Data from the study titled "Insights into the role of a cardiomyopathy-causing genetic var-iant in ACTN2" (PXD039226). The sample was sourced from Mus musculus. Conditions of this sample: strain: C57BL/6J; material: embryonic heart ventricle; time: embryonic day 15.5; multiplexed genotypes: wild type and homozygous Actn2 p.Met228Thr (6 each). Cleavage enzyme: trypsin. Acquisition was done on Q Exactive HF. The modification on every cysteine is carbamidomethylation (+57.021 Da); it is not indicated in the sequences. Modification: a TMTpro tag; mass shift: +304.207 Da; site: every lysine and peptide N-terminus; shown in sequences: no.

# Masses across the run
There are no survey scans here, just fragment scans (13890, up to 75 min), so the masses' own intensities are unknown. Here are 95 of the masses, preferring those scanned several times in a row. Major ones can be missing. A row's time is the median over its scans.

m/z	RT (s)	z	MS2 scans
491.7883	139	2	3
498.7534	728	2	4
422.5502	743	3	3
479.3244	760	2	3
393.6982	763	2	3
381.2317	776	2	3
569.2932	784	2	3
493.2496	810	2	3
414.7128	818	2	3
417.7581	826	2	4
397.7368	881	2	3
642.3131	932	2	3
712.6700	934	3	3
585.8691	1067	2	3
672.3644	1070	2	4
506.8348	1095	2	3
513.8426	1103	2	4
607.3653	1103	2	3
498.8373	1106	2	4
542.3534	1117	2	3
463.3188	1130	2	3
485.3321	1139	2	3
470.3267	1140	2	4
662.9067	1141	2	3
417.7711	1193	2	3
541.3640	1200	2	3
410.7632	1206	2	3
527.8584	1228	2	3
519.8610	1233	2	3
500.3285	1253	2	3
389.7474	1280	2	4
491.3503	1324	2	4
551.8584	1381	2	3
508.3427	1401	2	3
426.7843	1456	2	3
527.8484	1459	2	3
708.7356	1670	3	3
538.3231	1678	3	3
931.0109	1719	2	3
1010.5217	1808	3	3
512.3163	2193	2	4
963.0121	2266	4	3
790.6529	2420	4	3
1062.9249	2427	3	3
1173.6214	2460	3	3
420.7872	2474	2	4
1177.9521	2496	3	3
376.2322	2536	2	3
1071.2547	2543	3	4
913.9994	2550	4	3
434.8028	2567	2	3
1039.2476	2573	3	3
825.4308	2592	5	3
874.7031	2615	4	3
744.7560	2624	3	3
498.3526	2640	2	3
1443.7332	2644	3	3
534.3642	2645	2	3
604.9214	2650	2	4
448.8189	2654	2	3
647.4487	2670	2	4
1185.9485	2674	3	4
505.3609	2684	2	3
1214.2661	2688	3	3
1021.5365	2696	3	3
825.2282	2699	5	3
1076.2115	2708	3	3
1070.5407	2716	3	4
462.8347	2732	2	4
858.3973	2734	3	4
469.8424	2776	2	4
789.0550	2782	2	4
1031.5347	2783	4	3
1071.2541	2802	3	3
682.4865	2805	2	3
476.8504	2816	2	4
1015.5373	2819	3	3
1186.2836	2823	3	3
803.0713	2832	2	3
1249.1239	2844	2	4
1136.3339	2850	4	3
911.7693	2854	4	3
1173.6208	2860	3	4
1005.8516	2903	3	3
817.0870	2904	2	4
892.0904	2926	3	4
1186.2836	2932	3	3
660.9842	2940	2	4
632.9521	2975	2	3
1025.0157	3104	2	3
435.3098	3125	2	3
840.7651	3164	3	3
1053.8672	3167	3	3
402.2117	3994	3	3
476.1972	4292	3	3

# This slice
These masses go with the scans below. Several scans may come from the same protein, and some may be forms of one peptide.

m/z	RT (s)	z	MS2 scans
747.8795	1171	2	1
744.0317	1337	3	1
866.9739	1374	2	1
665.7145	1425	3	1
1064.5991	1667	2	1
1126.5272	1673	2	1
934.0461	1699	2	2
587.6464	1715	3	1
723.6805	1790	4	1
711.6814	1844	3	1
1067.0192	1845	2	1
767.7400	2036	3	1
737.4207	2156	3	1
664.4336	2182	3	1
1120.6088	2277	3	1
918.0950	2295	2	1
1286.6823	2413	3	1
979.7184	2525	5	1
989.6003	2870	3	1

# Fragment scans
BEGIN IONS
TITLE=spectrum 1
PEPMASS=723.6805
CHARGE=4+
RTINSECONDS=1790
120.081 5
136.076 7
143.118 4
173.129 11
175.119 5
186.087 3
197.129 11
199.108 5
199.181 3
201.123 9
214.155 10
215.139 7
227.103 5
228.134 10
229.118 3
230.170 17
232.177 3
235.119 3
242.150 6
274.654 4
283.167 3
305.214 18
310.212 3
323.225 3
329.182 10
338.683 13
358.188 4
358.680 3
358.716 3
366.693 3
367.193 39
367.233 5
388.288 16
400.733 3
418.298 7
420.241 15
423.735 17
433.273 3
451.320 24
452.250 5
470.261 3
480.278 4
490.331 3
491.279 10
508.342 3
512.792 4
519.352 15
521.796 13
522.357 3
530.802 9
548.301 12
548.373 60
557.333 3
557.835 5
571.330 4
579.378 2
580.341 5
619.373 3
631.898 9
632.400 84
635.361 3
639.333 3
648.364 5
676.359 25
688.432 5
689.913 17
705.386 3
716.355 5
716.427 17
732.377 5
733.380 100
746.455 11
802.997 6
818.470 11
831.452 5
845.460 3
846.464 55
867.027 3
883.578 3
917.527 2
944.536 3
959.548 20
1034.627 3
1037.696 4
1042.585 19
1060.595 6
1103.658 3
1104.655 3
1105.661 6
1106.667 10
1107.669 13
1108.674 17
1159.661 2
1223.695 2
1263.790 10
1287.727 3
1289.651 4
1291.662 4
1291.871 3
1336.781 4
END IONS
Matched peaks:
| m/z | ion |
|---|---|
| 451.320 | y1 +K |
| 548.373 | y2 +P |
| 1037.696 | y4 +GK |
| 519.352 | y4 2+ |
| 1263.790 | y6 +PE |
| 632.400 | y6 2+ |
| 689.913 | y7 2+ +D |
| 746.455 | y8 2+ +L |
| 802.997 | y9 2+ +I |
| 867.027 | y10 2+ +Q |
| 1108.674 | y15 2+ |
| 420.241 | b1 +D |
| 491.279 | b2 +A |
| 548.301 | b3 +G |
| 676.359 | b4 +Q |
| 733.380 | b5 +G |
| 846.464 | b6 +L |
| 959.548 | b7 +L |
| 1060.595 | b8 +T |
| 1159.661 | b9 +V |
| 1287.727 | b10 +Q |
| 716.355 | b5-NH3 |
| 1042.585 | b8-H2O |
| 648.364 | a4 |
| 705.386 | a5 |
| 818.470 | a6 |
| 173.129 | internal-TV-CO |
| 186.087 | internal-GQ |
| 197.129 | internal-LT-H2O |
| 199.108 | internal-PE-CO |
| 201.123 | internal-TV |
| 214.155 | internal-QI-CO |
| 215.139 | internal-LT |
| 227.103 | internal-PE |
| 228.134 | internal-VQ |
| 229.118 | internal-LD |
| 242.150 | internal-QI |
| 329.182 | internal-TVQ |
| 470.261 | internal-QILD |
| 490.331 | internal-GK |
| 619.373 | internal-EGK |
| 716.427 | internal-PEGK |
| 305.214 | whole tag |
Match: DAGQGLLTVQILDPEGKPK (0.99)

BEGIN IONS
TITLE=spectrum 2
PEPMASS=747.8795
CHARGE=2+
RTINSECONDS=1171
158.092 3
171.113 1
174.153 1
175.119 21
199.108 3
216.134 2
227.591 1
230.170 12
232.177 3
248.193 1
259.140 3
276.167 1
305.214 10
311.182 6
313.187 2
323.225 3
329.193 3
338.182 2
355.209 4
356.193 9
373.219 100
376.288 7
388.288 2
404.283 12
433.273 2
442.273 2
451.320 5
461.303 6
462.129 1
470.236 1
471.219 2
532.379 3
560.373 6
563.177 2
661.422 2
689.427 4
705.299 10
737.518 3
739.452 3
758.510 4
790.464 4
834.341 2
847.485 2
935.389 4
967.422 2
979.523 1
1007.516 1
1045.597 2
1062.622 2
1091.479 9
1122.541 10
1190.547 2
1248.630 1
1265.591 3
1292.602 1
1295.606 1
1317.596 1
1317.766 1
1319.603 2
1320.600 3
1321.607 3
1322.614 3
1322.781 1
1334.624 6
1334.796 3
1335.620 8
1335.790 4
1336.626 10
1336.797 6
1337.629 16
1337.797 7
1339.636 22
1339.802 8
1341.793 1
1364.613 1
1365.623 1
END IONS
Matched peaks:
| m/z | ion |
|---|---|
| 175.119 | y1 +R |
| 276.167 | y2 +T |
| 373.219 | y3 +P |
| 705.299 | y6 +GCD |
| 834.341 | y7 +E |
| 935.389 | y8 +T |
| 1091.479 | y10 +GV |
| 404.283 | b1 +V |
| 461.303 | b2 +G |
| 560.373 | b3 +V |
| 661.422 | b4 +T |
| 790.464 | b5 +E |
| 847.485 | b6 +G |
| 1007.516 | b7 +C |
| 1122.541 | b8 +D |
| 158.092 | y1-NH3 |
| 259.140 | y2-NH3 |
| 355.209 | y3-H2O |
| 356.193 | y3-NH3 |
| 470.236 | y4-H2O |
| 471.219 | y4-NH3 |
| 376.288 | a1 |
| 532.379 | a3 |
| 979.523 | a7 |
| 171.113 | internal-PT-CO |
| 199.108 | internal-PT |
| 462.129 | internal-EGCD |
| 305.214 | whole tag |
Match: VGVTEGCDPTR (0.99)

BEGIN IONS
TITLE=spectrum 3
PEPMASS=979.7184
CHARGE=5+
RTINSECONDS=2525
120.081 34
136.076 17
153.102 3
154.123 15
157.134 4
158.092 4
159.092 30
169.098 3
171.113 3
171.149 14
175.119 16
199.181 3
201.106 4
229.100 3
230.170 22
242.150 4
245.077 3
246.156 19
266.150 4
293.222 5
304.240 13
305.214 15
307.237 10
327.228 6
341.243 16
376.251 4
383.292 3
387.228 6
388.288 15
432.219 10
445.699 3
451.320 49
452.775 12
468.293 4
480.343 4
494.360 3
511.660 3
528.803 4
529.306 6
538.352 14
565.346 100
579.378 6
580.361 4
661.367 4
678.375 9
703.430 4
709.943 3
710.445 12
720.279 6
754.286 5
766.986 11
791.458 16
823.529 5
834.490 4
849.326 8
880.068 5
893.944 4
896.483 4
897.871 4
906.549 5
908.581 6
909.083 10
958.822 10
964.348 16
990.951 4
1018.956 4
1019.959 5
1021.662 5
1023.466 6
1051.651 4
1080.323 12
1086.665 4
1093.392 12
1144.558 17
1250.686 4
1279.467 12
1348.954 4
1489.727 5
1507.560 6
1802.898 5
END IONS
Matched peaks:
| m/z | ion |
|---|---|
| 175.119 | y1 +R |
| 246.156 | y2 +A |
| 720.279 | y6 |
| 849.326 | y7 +E |
| 964.348 | y8 +D |
| 1093.392 | y9 +E |
| 1279.467 | y10 +W |
| 1507.560 | y12 +PM |
| 754.286 | y12 2+ |
| 376.251 | b1 +A |
| 703.430 | b4 +IVD |
| 710.445 | b8 2+ |
| 766.986 | b9 2+ +L |
| 823.529 | b10 2+ +I |
| 880.068 | b11 2+ +L |
| 908.581 | b12 2+ +G |
| 1021.662 | b14 2+ +LI |
| 158.092 | y1-NH3 |
| 136.076 | Y immonium |
| 159.092 | W immonium |
| 305.214 | whole tag |
| 909.083 | b12 2+ isotope |
Match: AIVDGNLKLILGLIWTLILHYSISMPMWEDEDDEDAR via the M+1 peak (0.90)

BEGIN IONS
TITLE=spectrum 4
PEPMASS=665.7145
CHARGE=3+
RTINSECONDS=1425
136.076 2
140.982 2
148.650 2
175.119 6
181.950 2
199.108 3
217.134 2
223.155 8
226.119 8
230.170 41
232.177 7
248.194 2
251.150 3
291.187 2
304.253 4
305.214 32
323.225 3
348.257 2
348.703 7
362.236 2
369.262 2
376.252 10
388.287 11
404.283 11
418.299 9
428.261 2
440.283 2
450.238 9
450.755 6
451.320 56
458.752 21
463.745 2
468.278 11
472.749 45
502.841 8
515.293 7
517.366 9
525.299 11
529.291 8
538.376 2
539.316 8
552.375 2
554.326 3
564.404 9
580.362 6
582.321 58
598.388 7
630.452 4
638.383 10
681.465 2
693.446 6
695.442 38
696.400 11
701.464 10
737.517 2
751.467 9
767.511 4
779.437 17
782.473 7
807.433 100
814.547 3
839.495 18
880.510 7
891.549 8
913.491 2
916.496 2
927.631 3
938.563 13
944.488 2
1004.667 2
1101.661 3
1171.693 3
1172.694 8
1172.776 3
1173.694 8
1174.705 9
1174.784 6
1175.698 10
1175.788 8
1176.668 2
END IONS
Matched peaks:
| m/z | ion |
|---|---|
| 451.320 | y1 +K |
| 598.388 | y2 +F |
| 695.442 | y3 +P |
| 782.473 | y4 +S |
| 839.495 | y5 +G |
| 938.563 | y6 +V |
| 468.278 | b1 +Y |
| 525.299 | b2 +G |
| 582.321 | b3 +G |
| 807.433 | b5 +PQ |
| 944.488 | b6 +H |
| 472.749 | b6 2+ |
| 529.291 | b7 2+ +I |
| 291.187 | y2-NH3 2+ |
| 463.745 | b6-H2O 2+ |
| 440.283 | a1 |
| 554.326 | a3 |
| 779.437 | a5 |
| 916.496 | a6 |
| 223.155 | internal-HI-CO |
| 226.119 | internal-PQ |
| 251.150 | internal-HI |
| 136.076 | Y immonium |
| 305.214 | whole tag |
Match: YGGPQHIVGSPFK (0.99)

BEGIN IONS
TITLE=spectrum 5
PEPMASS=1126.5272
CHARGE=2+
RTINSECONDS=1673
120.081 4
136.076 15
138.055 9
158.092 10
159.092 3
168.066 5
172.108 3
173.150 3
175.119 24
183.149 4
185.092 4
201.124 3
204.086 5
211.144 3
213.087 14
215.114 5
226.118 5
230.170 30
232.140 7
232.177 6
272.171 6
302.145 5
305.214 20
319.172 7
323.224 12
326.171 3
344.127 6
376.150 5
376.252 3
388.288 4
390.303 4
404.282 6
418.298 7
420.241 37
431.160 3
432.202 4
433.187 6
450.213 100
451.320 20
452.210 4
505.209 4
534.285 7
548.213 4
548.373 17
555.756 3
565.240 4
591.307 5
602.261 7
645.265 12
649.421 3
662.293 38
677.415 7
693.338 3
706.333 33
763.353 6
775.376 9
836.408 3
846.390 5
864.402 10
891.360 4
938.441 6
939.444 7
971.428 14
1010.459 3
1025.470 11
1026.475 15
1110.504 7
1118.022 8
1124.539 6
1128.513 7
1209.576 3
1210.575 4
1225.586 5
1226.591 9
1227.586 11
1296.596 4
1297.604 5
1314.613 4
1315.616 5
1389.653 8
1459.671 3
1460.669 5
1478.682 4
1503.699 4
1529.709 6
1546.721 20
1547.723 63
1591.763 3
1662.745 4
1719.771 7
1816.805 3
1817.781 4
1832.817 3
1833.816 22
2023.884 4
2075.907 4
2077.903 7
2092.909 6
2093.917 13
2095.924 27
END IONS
Matched peaks:
| m/z | ion |
|---|---|
| 175.119 | y1 +R |
| 232.140 | y2 +G |
| 319.172 | y3 +S |
| 450.213 | y4 +M |
| 565.240 | y5 +D |
| 662.293 | y6 +P |
| 775.376 | y7 +L |
| 938.441 | y8 +Y |
| 1025.470 | y9 +S |
| 1124.539 | y10 +V |
| 1225.586 | y11 +T |
| 1546.721 | y14 +GTY |
| 1832.817 | y17 +NGD |
| 420.241 | b1 +D |
| 534.285 | b2 +N |
| 591.307 | b3 +G |
| 706.333 | b4 +D |
| 763.353 | b5 +G |
| 864.402 | b6 +T |
| 1128.513 | b8 +YT |
| 1227.586 | b9 +V |
| 1314.613 | b10 +S |
| 158.092 | y1-NH3 |
| 215.114 | y2-NH3 |
| 302.145 | y3-NH3 |
| 432.202 | y4-H2O |
| 433.187 | y4-NH3 |
| 548.213 | y5-NH3 |
| 645.265 | y6-NH3 |
| 846.390 | b6-H2O |
| 1110.504 | b8-H2O |
| 1209.576 | b9-H2O |
| 1296.596 | b10-H2O |
| 1459.671 | b11-H2O |
| 836.408 | a6 |
| 1118.022 | parent-NH3 2+ |
| 183.149 | internal-LP-CO |
| 185.092 | internal-PD-CO |
| 201.124 | internal-TV |
| 211.144 | internal-LP |
| 213.087 | internal-PD |
| 326.171 | internal-LPD |
| 344.127 | internal-PDM |
| 431.160 | internal-PDMS |
| 136.076 | Y immonium |
| 305.214 | whole tag |
| 939.444 | y8 isotope |
| 1210.575 | b9-H2O isotope |
| 1297.604 | b10-H2O isotope |
| 1315.616 | b10 isotope |
| 1460.669 | b11-H2O isotope |
Match: DNGDGTYTVSYLPDMSGR (0.99)

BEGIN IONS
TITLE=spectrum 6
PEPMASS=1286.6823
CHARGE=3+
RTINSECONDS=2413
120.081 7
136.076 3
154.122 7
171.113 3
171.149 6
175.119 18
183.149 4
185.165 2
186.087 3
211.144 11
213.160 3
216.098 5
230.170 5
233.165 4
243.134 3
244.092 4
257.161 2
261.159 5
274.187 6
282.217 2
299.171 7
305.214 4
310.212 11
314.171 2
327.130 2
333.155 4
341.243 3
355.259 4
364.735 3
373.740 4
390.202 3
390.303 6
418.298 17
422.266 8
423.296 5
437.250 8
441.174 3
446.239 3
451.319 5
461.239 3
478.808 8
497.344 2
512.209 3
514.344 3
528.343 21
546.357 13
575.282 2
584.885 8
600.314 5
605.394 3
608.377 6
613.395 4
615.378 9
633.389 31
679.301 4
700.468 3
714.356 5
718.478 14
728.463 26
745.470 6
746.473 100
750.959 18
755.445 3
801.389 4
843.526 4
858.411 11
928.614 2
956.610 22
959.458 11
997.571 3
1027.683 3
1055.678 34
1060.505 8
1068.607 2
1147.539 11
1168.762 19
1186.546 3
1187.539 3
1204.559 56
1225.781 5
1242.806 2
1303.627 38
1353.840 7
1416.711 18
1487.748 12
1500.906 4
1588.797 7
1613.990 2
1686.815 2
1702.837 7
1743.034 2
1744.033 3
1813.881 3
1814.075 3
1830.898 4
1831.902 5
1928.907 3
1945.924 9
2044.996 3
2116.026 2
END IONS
Matched peaks:
| m/z | ion |
|---|---|
| 175.119 | y1 +R |
| 274.187 | y2 +V |
| 437.250 | y3 +Y |
| 600.314 | y4 +Y |
| 714.356 | y5 +N |
| 801.389 | y6 +S |
| 858.411 | y7 +G |
| 959.458 | y8 +T |
| 1060.505 | y9 +T |
| 1147.539 | y10 +S |
| 1204.559 | y11 +G |
| 1303.627 | y12 +V |
| 1416.711 | y13 +I |
| 1487.748 | y14 +A |
| 1588.797 | y15 +T |
| 1702.837 | y16 +N |
| 1830.898 | y17 +Q |
| 1945.924 | y18 +D |
| 2044.996 | y19 +V |
| 2116.026 | y20 +A |
| 418.298 | b1 +I |
| 546.357 | b2 +Q |
| 633.389 | b3 +S |
| 746.473 | b4 +I |
| 843.526 | b5 +P |
| 956.610 | b6 +L |
| 1055.678 | b7 +V |
| 1168.762 | b8 +I |
| 1225.781 | b9 +G |
| 1353.840 | b10 +Q |
| 1500.906 | b11 +F |
| 1613.990 | b12 +L |
| 1743.034 | b13 +E |
| 1814.075 | b14 +A |
| 257.161 | y2-NH3 |
| 1186.546 | y11-H2O |
| 1187.539 | y11-NH3 |
| 1813.881 | y17-NH3 |
| 1928.907 | y18-NH3 |
| 528.343 | b2-H2O |
| 615.378 | b3-H2O |
| 728.463 | b4-H2O |
| 390.303 | a1 |
| 605.394 | a3 |
| 718.478 | a4 |
| 928.614 | a6 |
| 1027.683 | a7 |
| 171.113 | internal-IG |
| 183.149 | internal-IP-CO |
| 185.165 | internal-LV-CO |
| 186.087 | internal-GQ |
| 211.144 | internal-IP |
| 213.160 | internal-LV |
| 216.098 | internal-QS |
| 233.165 | internal-FL-CO |
| 243.134 | internal-LE |
| 244.092 | internal-DQ |
| 261.159 | internal-FL |
| 299.171 | internal-IGQ |
| 310.212 | internal-PLV |
| 314.171 | internal-LEA |
| 333.155 | internal-GQF |
| 390.202 | internal-FLE |
| 423.296 | internal-IPLV |
| 441.174 | internal-NYY |
| 446.239 | internal-IGQF |
| 461.239 | internal-FLEA |
| 608.377 | internal-PLVIGQ |
| 120.081 | F immonium |
| 136.076 | Y immonium |
| 305.214 | whole tag |
| 1744.033 | b13 isotope |
| 1831.902 | y17 isotope |
Match: IQSIPLVIGQFLEAVDQNTAIVGSTTGSNYYVR (0.90)

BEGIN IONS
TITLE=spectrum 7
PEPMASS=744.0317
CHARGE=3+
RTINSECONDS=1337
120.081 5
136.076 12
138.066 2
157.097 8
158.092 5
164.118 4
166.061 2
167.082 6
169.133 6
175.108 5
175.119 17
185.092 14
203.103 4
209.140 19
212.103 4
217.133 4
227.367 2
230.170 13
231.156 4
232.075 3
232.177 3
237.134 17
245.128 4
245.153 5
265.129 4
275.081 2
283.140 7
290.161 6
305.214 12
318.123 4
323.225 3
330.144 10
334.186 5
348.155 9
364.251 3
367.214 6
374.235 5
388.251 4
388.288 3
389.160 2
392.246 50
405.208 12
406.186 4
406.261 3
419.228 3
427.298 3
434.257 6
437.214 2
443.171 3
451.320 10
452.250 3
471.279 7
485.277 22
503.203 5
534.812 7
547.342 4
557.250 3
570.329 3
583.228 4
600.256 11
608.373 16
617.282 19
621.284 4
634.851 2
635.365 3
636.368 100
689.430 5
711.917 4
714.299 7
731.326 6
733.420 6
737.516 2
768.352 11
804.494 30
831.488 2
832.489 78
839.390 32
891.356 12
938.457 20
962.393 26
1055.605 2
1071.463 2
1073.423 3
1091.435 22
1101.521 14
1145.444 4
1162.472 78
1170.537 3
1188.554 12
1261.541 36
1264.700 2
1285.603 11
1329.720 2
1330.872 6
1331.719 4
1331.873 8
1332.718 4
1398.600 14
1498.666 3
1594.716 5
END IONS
Matched peaks:
| m/z | ion |
|---|---|
| 175.119 | y1 +R |
| 406.186 | y3 +AC |
| 617.282 | y5 +PN |
| 731.326 | y6 +N |
| 891.356 | y7 +C |
| 962.393 | y8 +A |
| 1091.435 | y9 +E |
| 1162.472 | y10 +A |
| 1261.541 | y11 +V |
| 1398.600 | y12 +H |
| 1594.716 | y14 +PV |
| 392.246 | b1 +S |
| 636.368 | b3 +PF |
| 733.420 | b4 +P |
| 832.489 | b5 +V |
| 485.277 | b6 2+ +H |
| 534.812 | b7 2+ +V |
| 570.329 | b8 2+ +A |
| 634.851 | b9 2+ +E |
| 158.092 | y1-NH3 |
| 318.123 | y2-NH3 |
| 389.160 | y3-NH3 |
| 503.203 | y4-NH3 |
| 600.256 | y5-NH3 |
| 714.299 | y6-NH3 |
| 1073.423 | y9-H2O |
| 1145.444 | y10-NH3 |
| 364.251 | a1 |
| 608.373 | a3 |
| 804.494 | a5 |
| 209.140 | internal-VH-CO |
| 212.103 | internal-NP |
| 217.133 | internal-PF-CO |
| 232.075 | internal-AC |
| 237.134 | internal-VH |
| 245.128 | internal-PF |
| 275.081 | internal-CN |
| 283.140 | internal-PNA |
| 334.186 | internal-PVH |
| 437.214 | internal-HVAE |
| 443.171 | internal-ACNP |
| 120.081 | F immonium |
| 305.214 | whole tag |
Match: SPFPVHVAEACNPNACR (0.99)

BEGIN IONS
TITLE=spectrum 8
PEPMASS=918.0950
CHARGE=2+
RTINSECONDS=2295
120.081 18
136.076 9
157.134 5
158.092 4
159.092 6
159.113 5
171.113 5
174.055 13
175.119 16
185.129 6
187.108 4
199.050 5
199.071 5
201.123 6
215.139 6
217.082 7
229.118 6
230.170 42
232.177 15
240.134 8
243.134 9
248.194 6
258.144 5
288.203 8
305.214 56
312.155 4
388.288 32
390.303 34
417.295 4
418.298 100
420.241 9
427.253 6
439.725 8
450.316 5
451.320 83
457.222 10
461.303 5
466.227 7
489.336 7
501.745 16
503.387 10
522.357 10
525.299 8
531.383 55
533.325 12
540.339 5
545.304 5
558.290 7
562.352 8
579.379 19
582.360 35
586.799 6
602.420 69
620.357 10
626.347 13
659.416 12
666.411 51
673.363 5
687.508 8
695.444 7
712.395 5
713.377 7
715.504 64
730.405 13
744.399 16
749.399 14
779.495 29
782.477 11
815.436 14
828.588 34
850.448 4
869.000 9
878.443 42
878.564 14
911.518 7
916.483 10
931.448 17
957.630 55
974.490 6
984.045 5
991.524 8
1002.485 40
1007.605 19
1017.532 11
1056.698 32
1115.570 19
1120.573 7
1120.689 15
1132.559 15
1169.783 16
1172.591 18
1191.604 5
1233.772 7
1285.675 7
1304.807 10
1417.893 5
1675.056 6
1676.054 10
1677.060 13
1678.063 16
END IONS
Matched peaks:
| m/z | ion |
|---|---|
| 451.320 | y1 +K |
| 579.379 | y2 +Q |
| 666.411 | y3 +S |
| 779.495 | y4 +L |
| 878.564 | y5 +V |
| 1007.605 | y6 +E |
| 1120.689 | y7 +L |
| 1233.772 | y8 +L |
| 1304.807 | y9 +A |
| 1417.893 | y10 +I |
| 418.298 | b1 +L |
| 531.383 | b2 +I |
| 602.420 | b3 +A |
| 715.504 | b4 +L |
| 828.588 | b5 +L |
| 957.630 | b6 +E |
| 1056.698 | b7 +V |
| 1169.783 | b8 +L |
| 562.352 | y2-NH3 |
| 390.303 | a1 |
| 503.387 | a2 |
| 687.508 | a4 |
| 157.134 | internal-IA-CO |
| 185.129 | internal-IA |
| 201.123 | internal-LS |
| 215.139 | internal-LE-CO |
| 229.118 | internal-EV |
| 243.134 | internal-LE |
| 427.253 | internal-ALLE |
| 305.214 | whole tag |
Match: LIALLEVLSQK (0.99)

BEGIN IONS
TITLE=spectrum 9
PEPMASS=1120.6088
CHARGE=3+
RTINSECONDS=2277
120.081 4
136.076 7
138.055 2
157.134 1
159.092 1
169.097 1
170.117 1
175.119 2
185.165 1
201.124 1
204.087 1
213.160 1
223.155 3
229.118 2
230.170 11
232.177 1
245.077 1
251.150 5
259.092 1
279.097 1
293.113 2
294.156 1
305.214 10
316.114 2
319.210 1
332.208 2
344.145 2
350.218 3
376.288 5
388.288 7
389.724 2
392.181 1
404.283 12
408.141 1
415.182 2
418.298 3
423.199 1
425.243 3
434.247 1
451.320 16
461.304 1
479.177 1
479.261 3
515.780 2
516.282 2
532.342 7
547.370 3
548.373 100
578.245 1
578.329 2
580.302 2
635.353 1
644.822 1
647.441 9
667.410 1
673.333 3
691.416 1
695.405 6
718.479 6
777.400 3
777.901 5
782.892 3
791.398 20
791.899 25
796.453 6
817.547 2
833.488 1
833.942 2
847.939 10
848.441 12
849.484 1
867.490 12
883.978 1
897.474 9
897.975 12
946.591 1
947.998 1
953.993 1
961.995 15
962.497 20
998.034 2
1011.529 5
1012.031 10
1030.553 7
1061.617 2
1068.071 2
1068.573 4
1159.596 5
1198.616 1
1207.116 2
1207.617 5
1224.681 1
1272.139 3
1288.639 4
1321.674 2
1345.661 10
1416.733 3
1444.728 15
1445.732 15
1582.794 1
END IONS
Matched peaks:
| m/z | ion |
|---|---|
| 451.320 | y1 +K |
| 548.373 | y2 +P |
| 647.441 | y3 +V |
| 718.479 | y4 +A |
| 817.547 | y5 +V |
| 946.591 | y6 +E |
| 1061.617 | y7 +D |
| 1224.681 | y8 +Y |
| 404.283 | b1 +V |
| 532.342 | b2 +Q |
| 695.405 | b3 +Y |
| 796.453 | b4 +T |
| 867.490 | b5 +A |
| 1030.553 | b6 +Y |
| 1159.596 | b7 +E |
| 1288.639 | b8 +E |
| 1345.661 | b9 +G |
| 1444.728 | b10 +V |
| 791.398 | b11 2+ +H |
| 847.939 | b12 2+ +L |
| 897.474 | b13 2+ +V |
| 961.995 | b14 2+ +E |
| 1011.529 | b15 2+ +V |
| 1068.071 | b16 2+ +L |
| 1207.116 | b18 2+ +YD |
| 849.484 | b5-H2O |
| 376.288 | a1 |
| 667.410 | a3 |
| 1416.733 | a10 |
| 185.165 | internal-LV-CO |
| 201.124 | internal-VE-CO |
| 213.160 | internal-LV |
| 223.155 | internal-HL-CO |
| 229.118 | internal-VE |
| 245.077 | internal-DE |
| 251.150 | internal-HL |
| 259.092 | internal-EE |
| 279.097 | internal-YD |
| 293.113 | internal-YE |
| 294.156 | internal-GVH |
| 316.114 | internal-EEG |
| 344.145 | internal-DEV |
| 350.218 | internal-VHL |
| 392.181 | internal-LYD |
| 408.141 | internal-YDE |
| 415.182 | internal-EEGV |
| 423.199 | internal-EGVH |
| 479.177 | internal-YEEG |
| 479.261 | internal-HLVE |
| 136.076 | Y immonium |
| 305.214 | whole tag |
| 791.899 | b11 2+ isotope |
| 848.441 | b12 2+ isotope |
| 897.975 | b13 2+ isotope |
| 962.497 | b14 2+ isotope |
| 1012.031 | b15 2+ isotope |
| 1068.573 | b16 2+ isotope |
| 1207.617 | b18 2+ isotope |
| 1445.732 | b10 isotope |
Match: VQYTAYEEGVHLVEVLYDEVAVPK via the M+1 peak (0.99)

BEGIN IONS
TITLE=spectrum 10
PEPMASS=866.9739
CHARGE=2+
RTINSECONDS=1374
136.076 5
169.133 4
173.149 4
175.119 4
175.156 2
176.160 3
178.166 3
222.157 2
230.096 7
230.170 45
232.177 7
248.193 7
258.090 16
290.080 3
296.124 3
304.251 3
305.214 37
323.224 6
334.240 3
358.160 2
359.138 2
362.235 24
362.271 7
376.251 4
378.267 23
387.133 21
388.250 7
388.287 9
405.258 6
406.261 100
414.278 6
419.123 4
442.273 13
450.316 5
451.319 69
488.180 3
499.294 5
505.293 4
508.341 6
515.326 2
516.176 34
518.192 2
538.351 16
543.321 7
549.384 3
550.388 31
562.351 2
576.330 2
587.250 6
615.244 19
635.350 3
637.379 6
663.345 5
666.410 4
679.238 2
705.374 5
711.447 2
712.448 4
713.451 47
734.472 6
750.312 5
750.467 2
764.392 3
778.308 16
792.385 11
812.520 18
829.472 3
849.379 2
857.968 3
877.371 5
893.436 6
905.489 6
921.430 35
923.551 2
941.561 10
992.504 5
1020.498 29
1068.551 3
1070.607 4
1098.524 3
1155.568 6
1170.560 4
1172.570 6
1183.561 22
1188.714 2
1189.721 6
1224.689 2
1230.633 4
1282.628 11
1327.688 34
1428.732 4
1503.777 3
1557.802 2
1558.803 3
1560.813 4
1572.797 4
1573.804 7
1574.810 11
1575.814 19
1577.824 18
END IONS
Matched peaks:
| m/z | ion |
|---|---|
| 451.319 | y1 +K |
| 550.388 | y2 +V |
| 713.451 | y3 +Y |
| 812.520 | y4 +V |
| 941.561 | y5 +E |
| 1070.607 | y6 +E |
| 1230.633 | y7 +C |
| 1327.688 | y8 +P |
| 406.261 | b1 +T |
| 663.345 | b3 +PC |
| 792.385 | b4 +E |
| 921.430 | b5 +E |
| 1020.498 | b6 +V |
| 1183.561 | b7 +Y |
| 1282.628 | b8 +V |
| 923.551 | y5-H2O |
| 378.267 | a1 |
| 635.350 | a3 |
| 764.392 | a4 |
| 893.436 | a5 |
| 992.504 | a6 |
| 1155.568 | a7 |
| 857.968 | parent-H2O 2+ |
| 230.096 | internal-PC-CO |
| 258.090 | internal-PC |
| 290.080 | internal-CE |
| 358.160 | internal-EEV |
| 387.133 | internal-PCE |
| 419.123 | internal-CEE |
| 516.176 | internal-PCEE |
| 518.192 | internal-CEEV |
| 615.244 | internal-PCEEV |
| 778.308 | internal-PCEEVY |
| 136.076 | Y immonium |
| 305.214 | whole tag |
Match: TPCEEVYVK (0.99)

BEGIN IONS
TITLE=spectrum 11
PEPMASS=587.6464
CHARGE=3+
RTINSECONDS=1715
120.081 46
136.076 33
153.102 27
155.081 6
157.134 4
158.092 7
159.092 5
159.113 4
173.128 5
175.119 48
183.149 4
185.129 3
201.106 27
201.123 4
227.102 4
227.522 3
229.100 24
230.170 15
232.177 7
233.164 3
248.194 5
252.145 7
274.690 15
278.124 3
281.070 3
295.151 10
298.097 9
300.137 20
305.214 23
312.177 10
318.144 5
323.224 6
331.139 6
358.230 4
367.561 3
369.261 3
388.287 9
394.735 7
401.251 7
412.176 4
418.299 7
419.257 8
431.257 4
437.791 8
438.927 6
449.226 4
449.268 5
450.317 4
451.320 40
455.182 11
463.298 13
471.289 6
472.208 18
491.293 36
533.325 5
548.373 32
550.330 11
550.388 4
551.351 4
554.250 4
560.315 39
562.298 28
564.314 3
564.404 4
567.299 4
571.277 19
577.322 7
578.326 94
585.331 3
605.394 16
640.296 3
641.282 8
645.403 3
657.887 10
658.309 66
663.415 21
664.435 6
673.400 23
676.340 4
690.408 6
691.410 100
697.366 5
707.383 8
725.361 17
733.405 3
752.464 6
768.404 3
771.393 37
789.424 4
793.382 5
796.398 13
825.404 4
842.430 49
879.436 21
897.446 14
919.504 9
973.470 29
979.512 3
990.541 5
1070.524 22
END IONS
Matched peaks:
| m/z | ion |
|---|---|
| 175.119 | y1 +R |
| 312.177 | y2 +H |
| 472.208 | y3 +C |
| 571.277 | y4 +V |
| 658.309 | y5 +S |
| 771.393 | y6 +L |
| 842.430 | y7 +A |
| 973.470 | y8 +M |
| 1070.524 | y9 +P |
| 491.293 | b1 +W |
| 578.326 | b2 +S |
| 691.410 | b3 +L |
| 919.504 | b5 +PM |
| 990.541 | b6 +A |
| 158.092 | y1-NH3 |
| 295.151 | y2-NH3 |
| 455.182 | y3-NH3 |
| 554.250 | y4-NH3 |
| 640.296 | y5-H2O |
| 641.282 | y5-NH3 |
| 825.404 | y7-NH3 |
| 560.315 | b2-H2O |
| 673.400 | b3-H2O |
| 463.298 | a1 |
| 550.330 | a2 |
| 663.415 | a3 |
| 157.134 | internal-AL-CO |
| 173.128 | internal-SL-CO |
| 185.129 | internal-AL |
| 201.106 | internal-PM-CO |
| 201.123 | internal-SL |
| 229.100 | internal-PM |
| 298.097 | internal-CH |
| 300.137 | internal-PMA |
| 159.092 | W immonium |
| 305.214 | whole tag |
Match: WSLPMALSVCHR (0.99)

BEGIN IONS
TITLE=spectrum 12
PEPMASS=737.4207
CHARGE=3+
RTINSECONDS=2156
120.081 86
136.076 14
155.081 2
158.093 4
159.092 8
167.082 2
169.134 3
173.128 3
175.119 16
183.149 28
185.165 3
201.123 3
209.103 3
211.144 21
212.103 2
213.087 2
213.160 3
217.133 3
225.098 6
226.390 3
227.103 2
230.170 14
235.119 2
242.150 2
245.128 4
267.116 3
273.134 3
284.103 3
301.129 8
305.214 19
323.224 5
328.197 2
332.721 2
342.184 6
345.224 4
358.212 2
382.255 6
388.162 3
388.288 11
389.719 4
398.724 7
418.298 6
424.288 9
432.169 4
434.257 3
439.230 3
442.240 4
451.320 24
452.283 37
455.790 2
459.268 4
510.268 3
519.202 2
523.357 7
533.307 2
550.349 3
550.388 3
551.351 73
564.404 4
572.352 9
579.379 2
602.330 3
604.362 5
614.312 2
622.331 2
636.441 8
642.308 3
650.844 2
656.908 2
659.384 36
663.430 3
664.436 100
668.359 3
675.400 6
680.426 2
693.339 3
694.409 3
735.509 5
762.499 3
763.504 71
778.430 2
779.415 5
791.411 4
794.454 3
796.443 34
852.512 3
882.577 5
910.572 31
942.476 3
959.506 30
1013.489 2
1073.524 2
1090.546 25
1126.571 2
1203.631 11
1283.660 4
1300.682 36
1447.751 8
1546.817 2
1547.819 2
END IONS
Matched peaks:
| m/z | ion |
|---|---|
| 175.119 | y1 +R |
| 345.224 | y3 +GI |
| 459.268 | y4 +N |
| 572.352 | y5 +L |
| 659.384 | y6 +S |
| 796.443 | y7 +H |
| 398.724 | y7 2+ |
| 959.506 | y8 +Y |
| 1090.546 | y9 +M |
| 1203.631 | y10 +L |
| 1300.682 | y11 +P |
| 650.844 | y11 2+ |
| 1447.751 | y12 +F |
| 1546.817 | y13 +V |
| 452.283 | b1 +F |
| 551.351 | b2 +V |
| 664.436 | b3 +L |
| 763.504 | b4 +V |
| 910.572 | b5 +F |
| 158.093 | y1-NH3 |
| 328.197 | y3-NH3 |
| 442.240 | y4-NH3 |
| 778.430 | y7-H2O |
| 779.415 | y7-NH3 |
| 389.719 | y7-H2O 2+ |
| 942.476 | y8-NH3 |
| 1073.524 | y9-NH3 |
| 1283.660 | y11-NH3 |
| 424.288 | a1 |
| 523.357 | a2 |
| 636.441 | a3 |
| 735.509 | a4 |
| 882.577 | a5 |
| 173.128 | internal-SL-CO |
| 183.149 | internal-PL-CO |
| 185.165 | internal-VL-CO |
| 201.123 | internal-SL |
| 211.144 | internal-PL |
| 213.160 | internal-VL |
| 217.133 | internal-FP-CO |
| 225.098 | internal-HS |
| 245.128 | internal-FP |
| 273.134 | internal-YH-CO |
| 301.129 | internal-YH |
| 342.184 | internal-PLM |
| 358.212 | internal-FPL |
| 388.162 | internal-YHS |
| 432.169 | internal-MYH |
| 519.202 | internal-MYHS |
| 642.308 | internal-PLMYH |
| 120.081 | F immonium |
| 136.076 | Y immonium |
| 305.214 | whole tag |
| 1547.819 | y13 isotope |
Match: FVLVFPLMYHSLNGIR (0.99)

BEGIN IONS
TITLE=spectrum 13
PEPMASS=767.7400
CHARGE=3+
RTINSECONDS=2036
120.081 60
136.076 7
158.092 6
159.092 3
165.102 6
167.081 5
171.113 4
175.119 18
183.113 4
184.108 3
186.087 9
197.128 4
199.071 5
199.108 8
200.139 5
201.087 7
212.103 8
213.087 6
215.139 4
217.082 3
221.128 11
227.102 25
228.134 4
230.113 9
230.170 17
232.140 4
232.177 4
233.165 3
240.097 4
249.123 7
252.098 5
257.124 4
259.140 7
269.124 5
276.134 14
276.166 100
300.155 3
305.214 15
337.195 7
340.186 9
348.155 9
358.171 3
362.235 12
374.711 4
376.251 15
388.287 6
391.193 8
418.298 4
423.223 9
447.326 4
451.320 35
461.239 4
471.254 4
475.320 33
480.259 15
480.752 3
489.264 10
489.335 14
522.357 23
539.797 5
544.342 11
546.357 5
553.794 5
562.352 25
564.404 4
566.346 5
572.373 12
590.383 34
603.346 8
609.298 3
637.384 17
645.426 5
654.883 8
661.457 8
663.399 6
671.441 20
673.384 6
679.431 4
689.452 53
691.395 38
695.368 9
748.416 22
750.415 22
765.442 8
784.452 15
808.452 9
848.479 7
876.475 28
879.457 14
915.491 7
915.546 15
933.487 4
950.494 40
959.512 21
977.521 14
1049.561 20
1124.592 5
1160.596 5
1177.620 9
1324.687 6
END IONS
Matched peaks:
| m/z | ion |
|---|---|
| 175.119 | y1 +R |
| 276.166 | y2 +T |
| 391.193 | y3 +D |
| 603.346 | y5 +IV |
| 750.415 | y6 +F |
| 879.457 | y7 +E |
| 950.494 | y8 +A |
| 1049.561 | y9 +V |
| 1177.620 | y10 +Q |
| 1324.687 | y11 +F |
| 362.235 | b1 +G |
| 475.320 | b2 +L |
| 562.352 | b3 +S |
| 691.395 | b4 +E |
| 748.416 | b5 +G |
| 876.475 | b6 +Q |
| 977.521 | b7 +T |
| 1124.592 | b8 +F |
| 158.092 | y1-NH3 |
| 259.140 | y2-NH3 |
| 1160.596 | y10-NH3 |
| 544.342 | b3-H2O |
| 673.384 | b4-H2O |
| 959.512 | b7-H2O |
| 447.326 | a2 |
| 663.399 | a4 |
| 848.479 | a6 |
| 171.113 | internal-VA |
| 186.087 | internal-GQ |
| 199.071 | internal-SE-H2O |
| 200.139 | internal-QV-CO |
| 201.087 | internal-AE |
| 212.103 | internal-QT-H2O |
| 217.082 | internal-SE |
| 221.128 | internal-TF-CO |
| 228.134 | internal-QV |
| 230.113 | internal-QT |
| 249.123 | internal-TF |
| 276.134 | internal-FQ |
| 300.155 | internal-VAE |
| 348.155 | internal-AEF |
| 461.239 | internal-AEFI |
| 120.081 | F immonium |
| 305.214 | whole tag |
Match: GLSEGQTFQVAEFIVDTR (0.99)
Apparently also in the isolation window: ALTVPELTQQMFDAK, 3+, precursor 767.43. Ions: y1 451.320, b2 489.335, y2 522.357, b3 590.383, y3 637.384, b4 689.452, y4 784.452, y5 915.491, b6 915.546

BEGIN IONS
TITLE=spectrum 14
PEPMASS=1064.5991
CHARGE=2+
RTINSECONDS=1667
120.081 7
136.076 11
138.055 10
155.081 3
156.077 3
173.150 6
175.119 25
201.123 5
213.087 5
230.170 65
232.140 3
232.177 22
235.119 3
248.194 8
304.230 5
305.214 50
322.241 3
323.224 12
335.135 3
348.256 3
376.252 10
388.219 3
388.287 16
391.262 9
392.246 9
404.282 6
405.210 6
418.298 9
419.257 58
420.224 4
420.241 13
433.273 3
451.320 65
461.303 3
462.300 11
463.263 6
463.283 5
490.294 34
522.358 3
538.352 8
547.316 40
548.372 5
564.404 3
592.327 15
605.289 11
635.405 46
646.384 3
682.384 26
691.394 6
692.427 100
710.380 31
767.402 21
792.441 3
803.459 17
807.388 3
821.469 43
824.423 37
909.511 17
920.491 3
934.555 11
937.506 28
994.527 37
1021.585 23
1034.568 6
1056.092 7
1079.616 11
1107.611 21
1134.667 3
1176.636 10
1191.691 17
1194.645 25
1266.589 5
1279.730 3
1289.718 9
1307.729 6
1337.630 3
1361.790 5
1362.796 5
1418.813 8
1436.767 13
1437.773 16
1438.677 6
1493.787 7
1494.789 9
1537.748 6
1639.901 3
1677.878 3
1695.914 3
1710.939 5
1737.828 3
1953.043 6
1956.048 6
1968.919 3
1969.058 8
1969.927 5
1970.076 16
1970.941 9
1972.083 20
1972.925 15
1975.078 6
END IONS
Matched peaks:
| m/z | ion |
|---|---|
| 451.320 | y1 +K |
| 538.352 | y2 +S |
| 635.405 | y3 +P |
| 692.427 | y4 +G |
| 821.469 | y5 +E |
| 934.555 | y6 +I |
| 1021.585 | y7 +S |
| 1134.667 | y8 +L |
| 1191.691 | y9 +G |
| 1361.790 | y11 +GL |
| 1418.813 | y12 +G |
| 419.257 | b1 +N |
| 490.294 | b2 +A |
| 547.316 | b3 +G |
| 710.380 | b4 +Y |
| 767.402 | b5 +G |
| 824.423 | b6 +G |
| 937.506 | b7 +L |
| 994.527 | b8 +G |
| 1107.611 | b9 +L |
| 1194.645 | b10 +S |
| 1307.729 | b11 +I |
| 1436.767 | b12 +E |
| 1493.787 | b13 +G |
| 1677.878 | b15 +PS |
| 803.459 | y5-H2O |
| 807.388 | b6-NH3 |
| 1176.636 | b10-H2O |
| 1289.718 | b11-H2O |
| 391.262 | a1 |
| 462.300 | a2 |
| 682.384 | a4 |
| 909.511 | a7 |
| 1079.616 | a9 |
| 1279.730 | a11 |
| 1056.092 | parent-NH3 2+ |
| 155.081 | internal-GP |
| 201.123 | internal-LS |
| 335.135 | internal-GYGG |
| 136.076 | Y immonium |
| 305.214 | whole tag |
| 1362.796 | y11 isotope |
| 1437.773 | b12 isotope |
| 1494.789 | b13 isotope |
Match: NAGYGGLGLSIEGPSK (0.99)

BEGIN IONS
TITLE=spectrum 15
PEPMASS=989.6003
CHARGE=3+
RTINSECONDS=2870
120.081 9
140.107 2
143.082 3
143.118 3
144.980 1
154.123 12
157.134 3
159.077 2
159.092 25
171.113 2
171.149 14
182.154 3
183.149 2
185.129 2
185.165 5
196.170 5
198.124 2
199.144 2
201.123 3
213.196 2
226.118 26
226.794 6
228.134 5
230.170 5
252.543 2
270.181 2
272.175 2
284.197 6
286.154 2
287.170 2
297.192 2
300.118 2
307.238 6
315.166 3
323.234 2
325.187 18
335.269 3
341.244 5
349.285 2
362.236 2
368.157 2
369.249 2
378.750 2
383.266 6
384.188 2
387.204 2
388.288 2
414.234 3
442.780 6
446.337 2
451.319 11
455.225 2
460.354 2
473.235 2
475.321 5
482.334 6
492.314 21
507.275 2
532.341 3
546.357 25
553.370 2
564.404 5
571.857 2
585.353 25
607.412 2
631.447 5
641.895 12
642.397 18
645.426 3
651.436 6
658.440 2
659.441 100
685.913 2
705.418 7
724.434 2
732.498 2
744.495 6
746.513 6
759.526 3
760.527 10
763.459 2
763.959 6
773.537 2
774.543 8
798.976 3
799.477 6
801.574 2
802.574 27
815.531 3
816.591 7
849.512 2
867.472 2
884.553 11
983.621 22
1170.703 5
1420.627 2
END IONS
Matched peaks:
| m/z | ion |
|---|---|
| 1170.703 | y13 |
| 362.236 | b1 +G |
| 475.321 | b2 +L |
| 546.357 | b3 +A |
| 659.441 | b4 +I |
| 884.553 | b6 +PQ |
| 983.621 | b7 +V |
| 185.129 | y2-H2O |
| 369.249 | y4-H2O |
| 631.447 | a4 |
| 228.134 | internal-GVA |
| 270.181 | internal-VAV |
| 284.197 | internal-VLA |
| 315.166 | internal-SGVA |
| 325.187 | internal-PQV |
| 383.266 | internal-VVLA |
| 387.204 | internal-WLS |
| 159.092 | W immonium |
Match: GLAIPQVWLSGVAVVVLAVLSSGGLAAL via the M+2 peak (0.90)

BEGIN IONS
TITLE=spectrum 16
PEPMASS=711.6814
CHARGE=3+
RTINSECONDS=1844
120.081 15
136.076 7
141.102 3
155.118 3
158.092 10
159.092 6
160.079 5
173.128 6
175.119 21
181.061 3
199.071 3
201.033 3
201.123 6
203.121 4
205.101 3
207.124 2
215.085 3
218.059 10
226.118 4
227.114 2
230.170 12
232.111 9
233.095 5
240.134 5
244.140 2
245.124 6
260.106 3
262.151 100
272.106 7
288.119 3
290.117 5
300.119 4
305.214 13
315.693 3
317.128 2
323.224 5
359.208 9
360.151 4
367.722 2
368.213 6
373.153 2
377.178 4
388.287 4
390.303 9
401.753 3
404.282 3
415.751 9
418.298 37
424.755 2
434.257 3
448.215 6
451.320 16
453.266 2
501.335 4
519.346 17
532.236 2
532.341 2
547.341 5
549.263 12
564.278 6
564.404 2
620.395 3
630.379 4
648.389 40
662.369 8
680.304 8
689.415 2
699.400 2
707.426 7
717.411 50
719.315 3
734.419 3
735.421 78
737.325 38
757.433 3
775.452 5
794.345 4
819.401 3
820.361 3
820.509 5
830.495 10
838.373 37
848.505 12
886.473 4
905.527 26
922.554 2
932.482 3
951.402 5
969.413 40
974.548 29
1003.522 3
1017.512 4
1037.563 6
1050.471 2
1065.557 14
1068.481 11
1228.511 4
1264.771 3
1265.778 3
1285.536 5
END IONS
Matched peaks:
| m/z | ion |
|---|---|
| 175.119 | y1 +R |
| 262.151 | y2 +S |
| 377.178 | y3 +D |
| 448.215 | y4 +A |
| 549.263 | y5 +T |
| 680.304 | y6 +M |
| 737.325 | y7 +G |
| 838.373 | y8 +T |
| 969.413 | y9 +M |
| 1068.481 | y10 +V |
| 1228.511 | y11 +C |
| 1285.536 | y12 +G |
| 418.298 | b1 +I |
| 519.346 | b2 +T |
| 648.389 | b3 +E |
| 735.421 | b4 +S |
| 848.505 | b5 +I |
| 905.527 | b6 +G |
| 1065.557 | b7 +C |
| 158.092 | y1-NH3 |
| 244.140 | y2-H2O |
| 245.124 | y2-NH3 |
| 360.151 | y3-NH3 |
| 532.236 | y5-NH3 |
| 719.315 | y7-H2O |
| 820.361 | y8-H2O |
| 951.402 | y9-H2O |
| 1050.471 | y10-H2O |
| 501.335 | b2-H2O |
| 630.379 | b3-H2O |
| 717.411 | b4-H2O |
| 830.495 | b5-H2O |
| 390.303 | a1 |
| 620.395 | a3 |
| 707.426 | a4 |
| 820.509 | a5 |
| 1037.563 | a7 |
| 173.128 | internal-SI-CO |
| 201.123 | internal-SI |
| 205.101 | internal-MT-CO |
| 215.085 | internal-MT-H2O |
| 218.059 | internal-GC |
| 232.111 | internal-CV-CO |
| 233.095 | internal-MT |
| 260.106 | internal-CV |
| 272.106 | internal-MTG-H2O |
| 288.119 | internal-TAD |
| 290.117 | internal-MTG |
| 317.128 | internal-GCV |
| 305.214 | whole tag |
Match: ITESIGCVMTGMTADSR (0.99)

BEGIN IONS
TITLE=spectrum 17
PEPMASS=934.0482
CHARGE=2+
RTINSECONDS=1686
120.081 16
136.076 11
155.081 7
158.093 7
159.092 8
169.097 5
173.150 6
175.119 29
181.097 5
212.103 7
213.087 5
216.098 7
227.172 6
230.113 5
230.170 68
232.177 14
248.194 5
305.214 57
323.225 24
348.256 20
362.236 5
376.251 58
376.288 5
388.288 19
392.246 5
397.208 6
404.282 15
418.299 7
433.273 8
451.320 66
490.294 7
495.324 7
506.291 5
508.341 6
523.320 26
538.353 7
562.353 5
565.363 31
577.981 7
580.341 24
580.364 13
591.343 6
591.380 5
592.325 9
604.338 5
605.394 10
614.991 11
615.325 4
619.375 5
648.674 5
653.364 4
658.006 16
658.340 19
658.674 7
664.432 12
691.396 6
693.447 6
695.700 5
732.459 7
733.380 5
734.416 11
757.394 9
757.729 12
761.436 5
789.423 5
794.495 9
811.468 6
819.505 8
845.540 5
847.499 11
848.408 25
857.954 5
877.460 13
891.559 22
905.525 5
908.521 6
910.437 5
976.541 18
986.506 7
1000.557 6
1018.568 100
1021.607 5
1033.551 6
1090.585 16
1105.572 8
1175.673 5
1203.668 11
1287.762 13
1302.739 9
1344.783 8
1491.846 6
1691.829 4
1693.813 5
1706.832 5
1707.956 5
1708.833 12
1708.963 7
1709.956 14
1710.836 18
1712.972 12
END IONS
Matched peaks:
| m/z | ion |
|---|---|
| 451.320 | y1 +K |
| 565.363 | y2 +N |
| 664.432 | y3 +V |
| 891.559 | y6 +GGL |
| 1287.762 | y10 |
| 1344.783 | y11 +G |
| 1491.846 | y12 +F |
| 376.251 | b1 +A |
| 523.320 | b2 +F |
| 580.341 | b3 +G |
| 734.416 | b5 +PG |
| 847.499 | b6 +L |
| 976.541 | b7 +E |
| 1090.585 | b9 +GG |
| 1203.668 | b10 +L |
| 1302.739 | b11 +V |
| 348.256 | a1 |
| 495.324 | a2 |
| 819.505 | a6 |
| 1175.673 | a10 |
| 212.103 | internal-GPG |
| 397.208 | internal-PGLE |
| 120.081 | F immonium |
| 305.214 | whole tag |
Match: AFGPGLEGGLVNK (0.99)

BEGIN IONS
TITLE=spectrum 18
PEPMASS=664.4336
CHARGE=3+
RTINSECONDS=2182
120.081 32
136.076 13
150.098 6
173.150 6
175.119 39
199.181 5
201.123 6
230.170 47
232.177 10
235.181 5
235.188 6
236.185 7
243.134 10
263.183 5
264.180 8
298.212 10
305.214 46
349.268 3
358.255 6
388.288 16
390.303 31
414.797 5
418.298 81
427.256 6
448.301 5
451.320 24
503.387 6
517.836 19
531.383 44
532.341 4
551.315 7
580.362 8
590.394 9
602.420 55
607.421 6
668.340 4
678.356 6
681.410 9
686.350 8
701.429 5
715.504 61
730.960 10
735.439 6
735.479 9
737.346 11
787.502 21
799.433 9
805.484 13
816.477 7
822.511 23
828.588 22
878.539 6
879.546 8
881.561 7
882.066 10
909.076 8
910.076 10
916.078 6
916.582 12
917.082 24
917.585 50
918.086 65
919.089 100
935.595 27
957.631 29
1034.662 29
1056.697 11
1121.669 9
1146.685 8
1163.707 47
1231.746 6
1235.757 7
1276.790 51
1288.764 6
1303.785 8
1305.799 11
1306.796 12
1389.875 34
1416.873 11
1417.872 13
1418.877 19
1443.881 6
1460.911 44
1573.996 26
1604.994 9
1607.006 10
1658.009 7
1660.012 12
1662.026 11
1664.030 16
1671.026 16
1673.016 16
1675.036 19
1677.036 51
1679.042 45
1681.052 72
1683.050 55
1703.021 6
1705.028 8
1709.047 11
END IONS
Relative to scan 8, the neutral mass is about 156.10 Da heavier. The peaks in common include that scan's b1, b2, b3, b4, b5, b6 and b7. Shifted by that mass: that scan's y1 to 607.421 (y2 here), y2 to 735.479 (y3 here), y3 to 822.511 (y4 here), y4 to 935.595 (y5 here), y5 to 1034.662 (y6 here).
Matched peaks:
| m/z | ion |
|---|---|
| 175.119 | y1 +R |
| 607.421 | y2 +K |
| 735.479 | y3 +Q |
| 822.511 | y4 +S |
| 935.595 | y5 +L |
| 1034.662 | y6 +V |
| 517.836 | y6 2+ |
| 1163.707 | y7 +E |
| 1276.790 | y8 +L |
| 1389.875 | y9 +L |
| 1460.911 | y10 +A |
| 730.960 | y10 2+ |
| 1573.996 | y11 +I |
| 787.502 | y11 2+ |
| 418.298 | b1 +L |
| 531.383 | b2 +I |
| 602.420 | b3 +A |
| 715.504 | b4 +L |
| 828.588 | b5 +L |
| 957.631 | b6 +E |
| 1056.697 | b7 +V |
| 590.394 | y2-NH3 |
| 805.484 | y4-NH3 |
| 917.585 | y5-H2O |
| 1146.685 | y7-NH3 |
| 1443.881 | y10-NH3 |
| 390.303 | a1 |
| 503.387 | a2 |
| 201.123 | internal-LS |
| 243.134 | internal-LE |
| 298.212 | internal-IAL |
| 427.256 | internal-ALLE |
| 305.214 | whole tag |
Match: LIALLEVLSQKR (0.99)

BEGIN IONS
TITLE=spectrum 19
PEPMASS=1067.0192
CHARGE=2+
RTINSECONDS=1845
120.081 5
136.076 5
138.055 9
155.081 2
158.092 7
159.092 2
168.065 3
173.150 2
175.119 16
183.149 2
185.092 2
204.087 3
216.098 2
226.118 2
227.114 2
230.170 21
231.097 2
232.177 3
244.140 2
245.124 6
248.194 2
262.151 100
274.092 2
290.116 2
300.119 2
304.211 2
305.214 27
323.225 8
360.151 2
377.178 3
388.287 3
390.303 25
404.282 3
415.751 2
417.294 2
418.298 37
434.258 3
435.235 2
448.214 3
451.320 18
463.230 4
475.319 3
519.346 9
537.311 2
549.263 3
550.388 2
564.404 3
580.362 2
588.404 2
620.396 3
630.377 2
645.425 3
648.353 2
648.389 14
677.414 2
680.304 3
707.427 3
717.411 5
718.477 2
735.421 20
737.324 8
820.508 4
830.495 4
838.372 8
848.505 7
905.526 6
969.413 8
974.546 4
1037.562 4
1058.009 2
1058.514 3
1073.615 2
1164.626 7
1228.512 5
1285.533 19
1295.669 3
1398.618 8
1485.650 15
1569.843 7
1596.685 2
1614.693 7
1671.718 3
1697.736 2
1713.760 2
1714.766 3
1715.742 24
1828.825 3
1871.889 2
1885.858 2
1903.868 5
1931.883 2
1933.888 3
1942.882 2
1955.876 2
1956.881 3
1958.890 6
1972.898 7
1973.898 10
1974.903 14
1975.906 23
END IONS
The same neutral mass as scan 16, at another charge and at about the same time. Recurring here: scan 16's y4, y5, y6, y7, y8, y9, y11 and y12.
Matched peaks:
| m/z | ion |
|---|---|
| 175.119 | y1 +R |
| 262.151 | y2 +S |
| 377.178 | y3 +D |
| 448.214 | y4 +A |
| 549.263 | y5 +T |
| 680.304 | y6 +M |
| 737.324 | y7 +G |
| 838.372 | y8 +T |
| 969.413 | y9 +M |
| 1228.512 | y11 +CV |
| 1285.533 | y12 +G |
| 1398.618 | y13 +I |
| 1485.650 | y14 +S |
| 1614.693 | y15 +E |
| 1715.742 | y16 +T |
| 418.298 | b1 +I |
| 519.346 | b2 +T |
| 648.389 | b3 +E |
| 735.421 | b4 +S |
| 848.505 | b5 +I |
| 905.526 | b6 +G |
| 1164.626 | b8 +CV |
| 1295.669 | b9 +M |
| 1871.889 | b15 |
| 158.092 | y1-NH3 |
| 244.140 | y2-H2O |
| 245.124 | y2-NH3 |
| 360.151 | y3-NH3 |
| 1596.685 | y15-H2O |
| 1697.736 | y16-H2O |
| 630.377 | b3-H2O |
| 717.411 | b4-H2O |
| 830.495 | b5-H2O |
| 390.303 | a1 |
| 620.396 | a3 |
| 707.427 | a4 |
| 820.508 | a5 |
| 1058.009 | parent-H2O 2+ |
| 1058.514 | parent-NH3 2+ |
| 231.097 | internal-TE |
| 290.116 | internal-MTG |
| 305.214 | whole tag |
Match: ITESIGCVMTGMTADSR (0.99)

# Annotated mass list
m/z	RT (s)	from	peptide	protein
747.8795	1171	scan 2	VGVTEGCDPTR	Flnc
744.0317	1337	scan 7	SPFPVHVAEACNPNACR	Flnc
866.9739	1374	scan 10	TPCEEVYVK	Flnc
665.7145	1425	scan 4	YGGPQHIVGSPFK	Flnc
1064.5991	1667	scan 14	NAGYGGLGLSIEGPSK	Flnc
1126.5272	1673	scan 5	DNGDGTYTVSYLPDMSGR	Flnc
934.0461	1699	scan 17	AFGPGLEGGLVNK	Flnc
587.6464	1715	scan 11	WSLPMALSVCHR	Sdhc
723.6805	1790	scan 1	DAGQGLLTVQILDPEGKPK	Flnc
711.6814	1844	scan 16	ITESIGCVMTGMTADSR	Psma6
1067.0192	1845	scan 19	ITESIGCVMTGMTADSR	Psma6
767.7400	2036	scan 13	GLSEGQTFQVAEFIVDTR	Flnc
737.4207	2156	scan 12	FVLVFPLMYHSLNGIR	Sdhc
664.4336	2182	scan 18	LIALLEVLSQKR	Flnc (or a close relative)
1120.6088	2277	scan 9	VQYTAYEEGVHLVEVLYDEVAVPK via the M+1 peak	Flnc
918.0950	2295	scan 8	LIALLEVLSQK	Flnc (or a close relative)
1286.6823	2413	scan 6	IQSIPLVIGQFLEAVDQNTAIVGSTTGSNYYVR	Psmc4
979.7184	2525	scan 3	AIVDGNLKLILGLIWTLILHYSISMPMWEDEDDEDAR via the M+1 peak	Flnc
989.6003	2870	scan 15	GLAIPQVWLSGVAVVVLAVLSSGGLAAL via the M+2 peak	Sdhc

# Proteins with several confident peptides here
- Scans 1, 2, 3, 4, 5, 7, 8, 9, 10, 13, 14, 17 and 18: 13 peptides of Filamin-C (Flnc, Q8VHX6). These scans cover residues 71-82, 122-158, 463-479, 1315-1338, 1343-1353, 1356-1368, 1569-1587, 1593-1610, 2051-2084, 2578-2590 and 2678-2686 of its 2726 residues. 2 of the peptides could also come from a close relative.
- Scans 11, 12 and 15: 3 peptides of Succinate dehydrogenase cytochrome b560 subunit, mitochondrial (Sdhc, Q9CZB0). These scans cover residues 61-72, 118-133 and 142-169 of its 169 residues.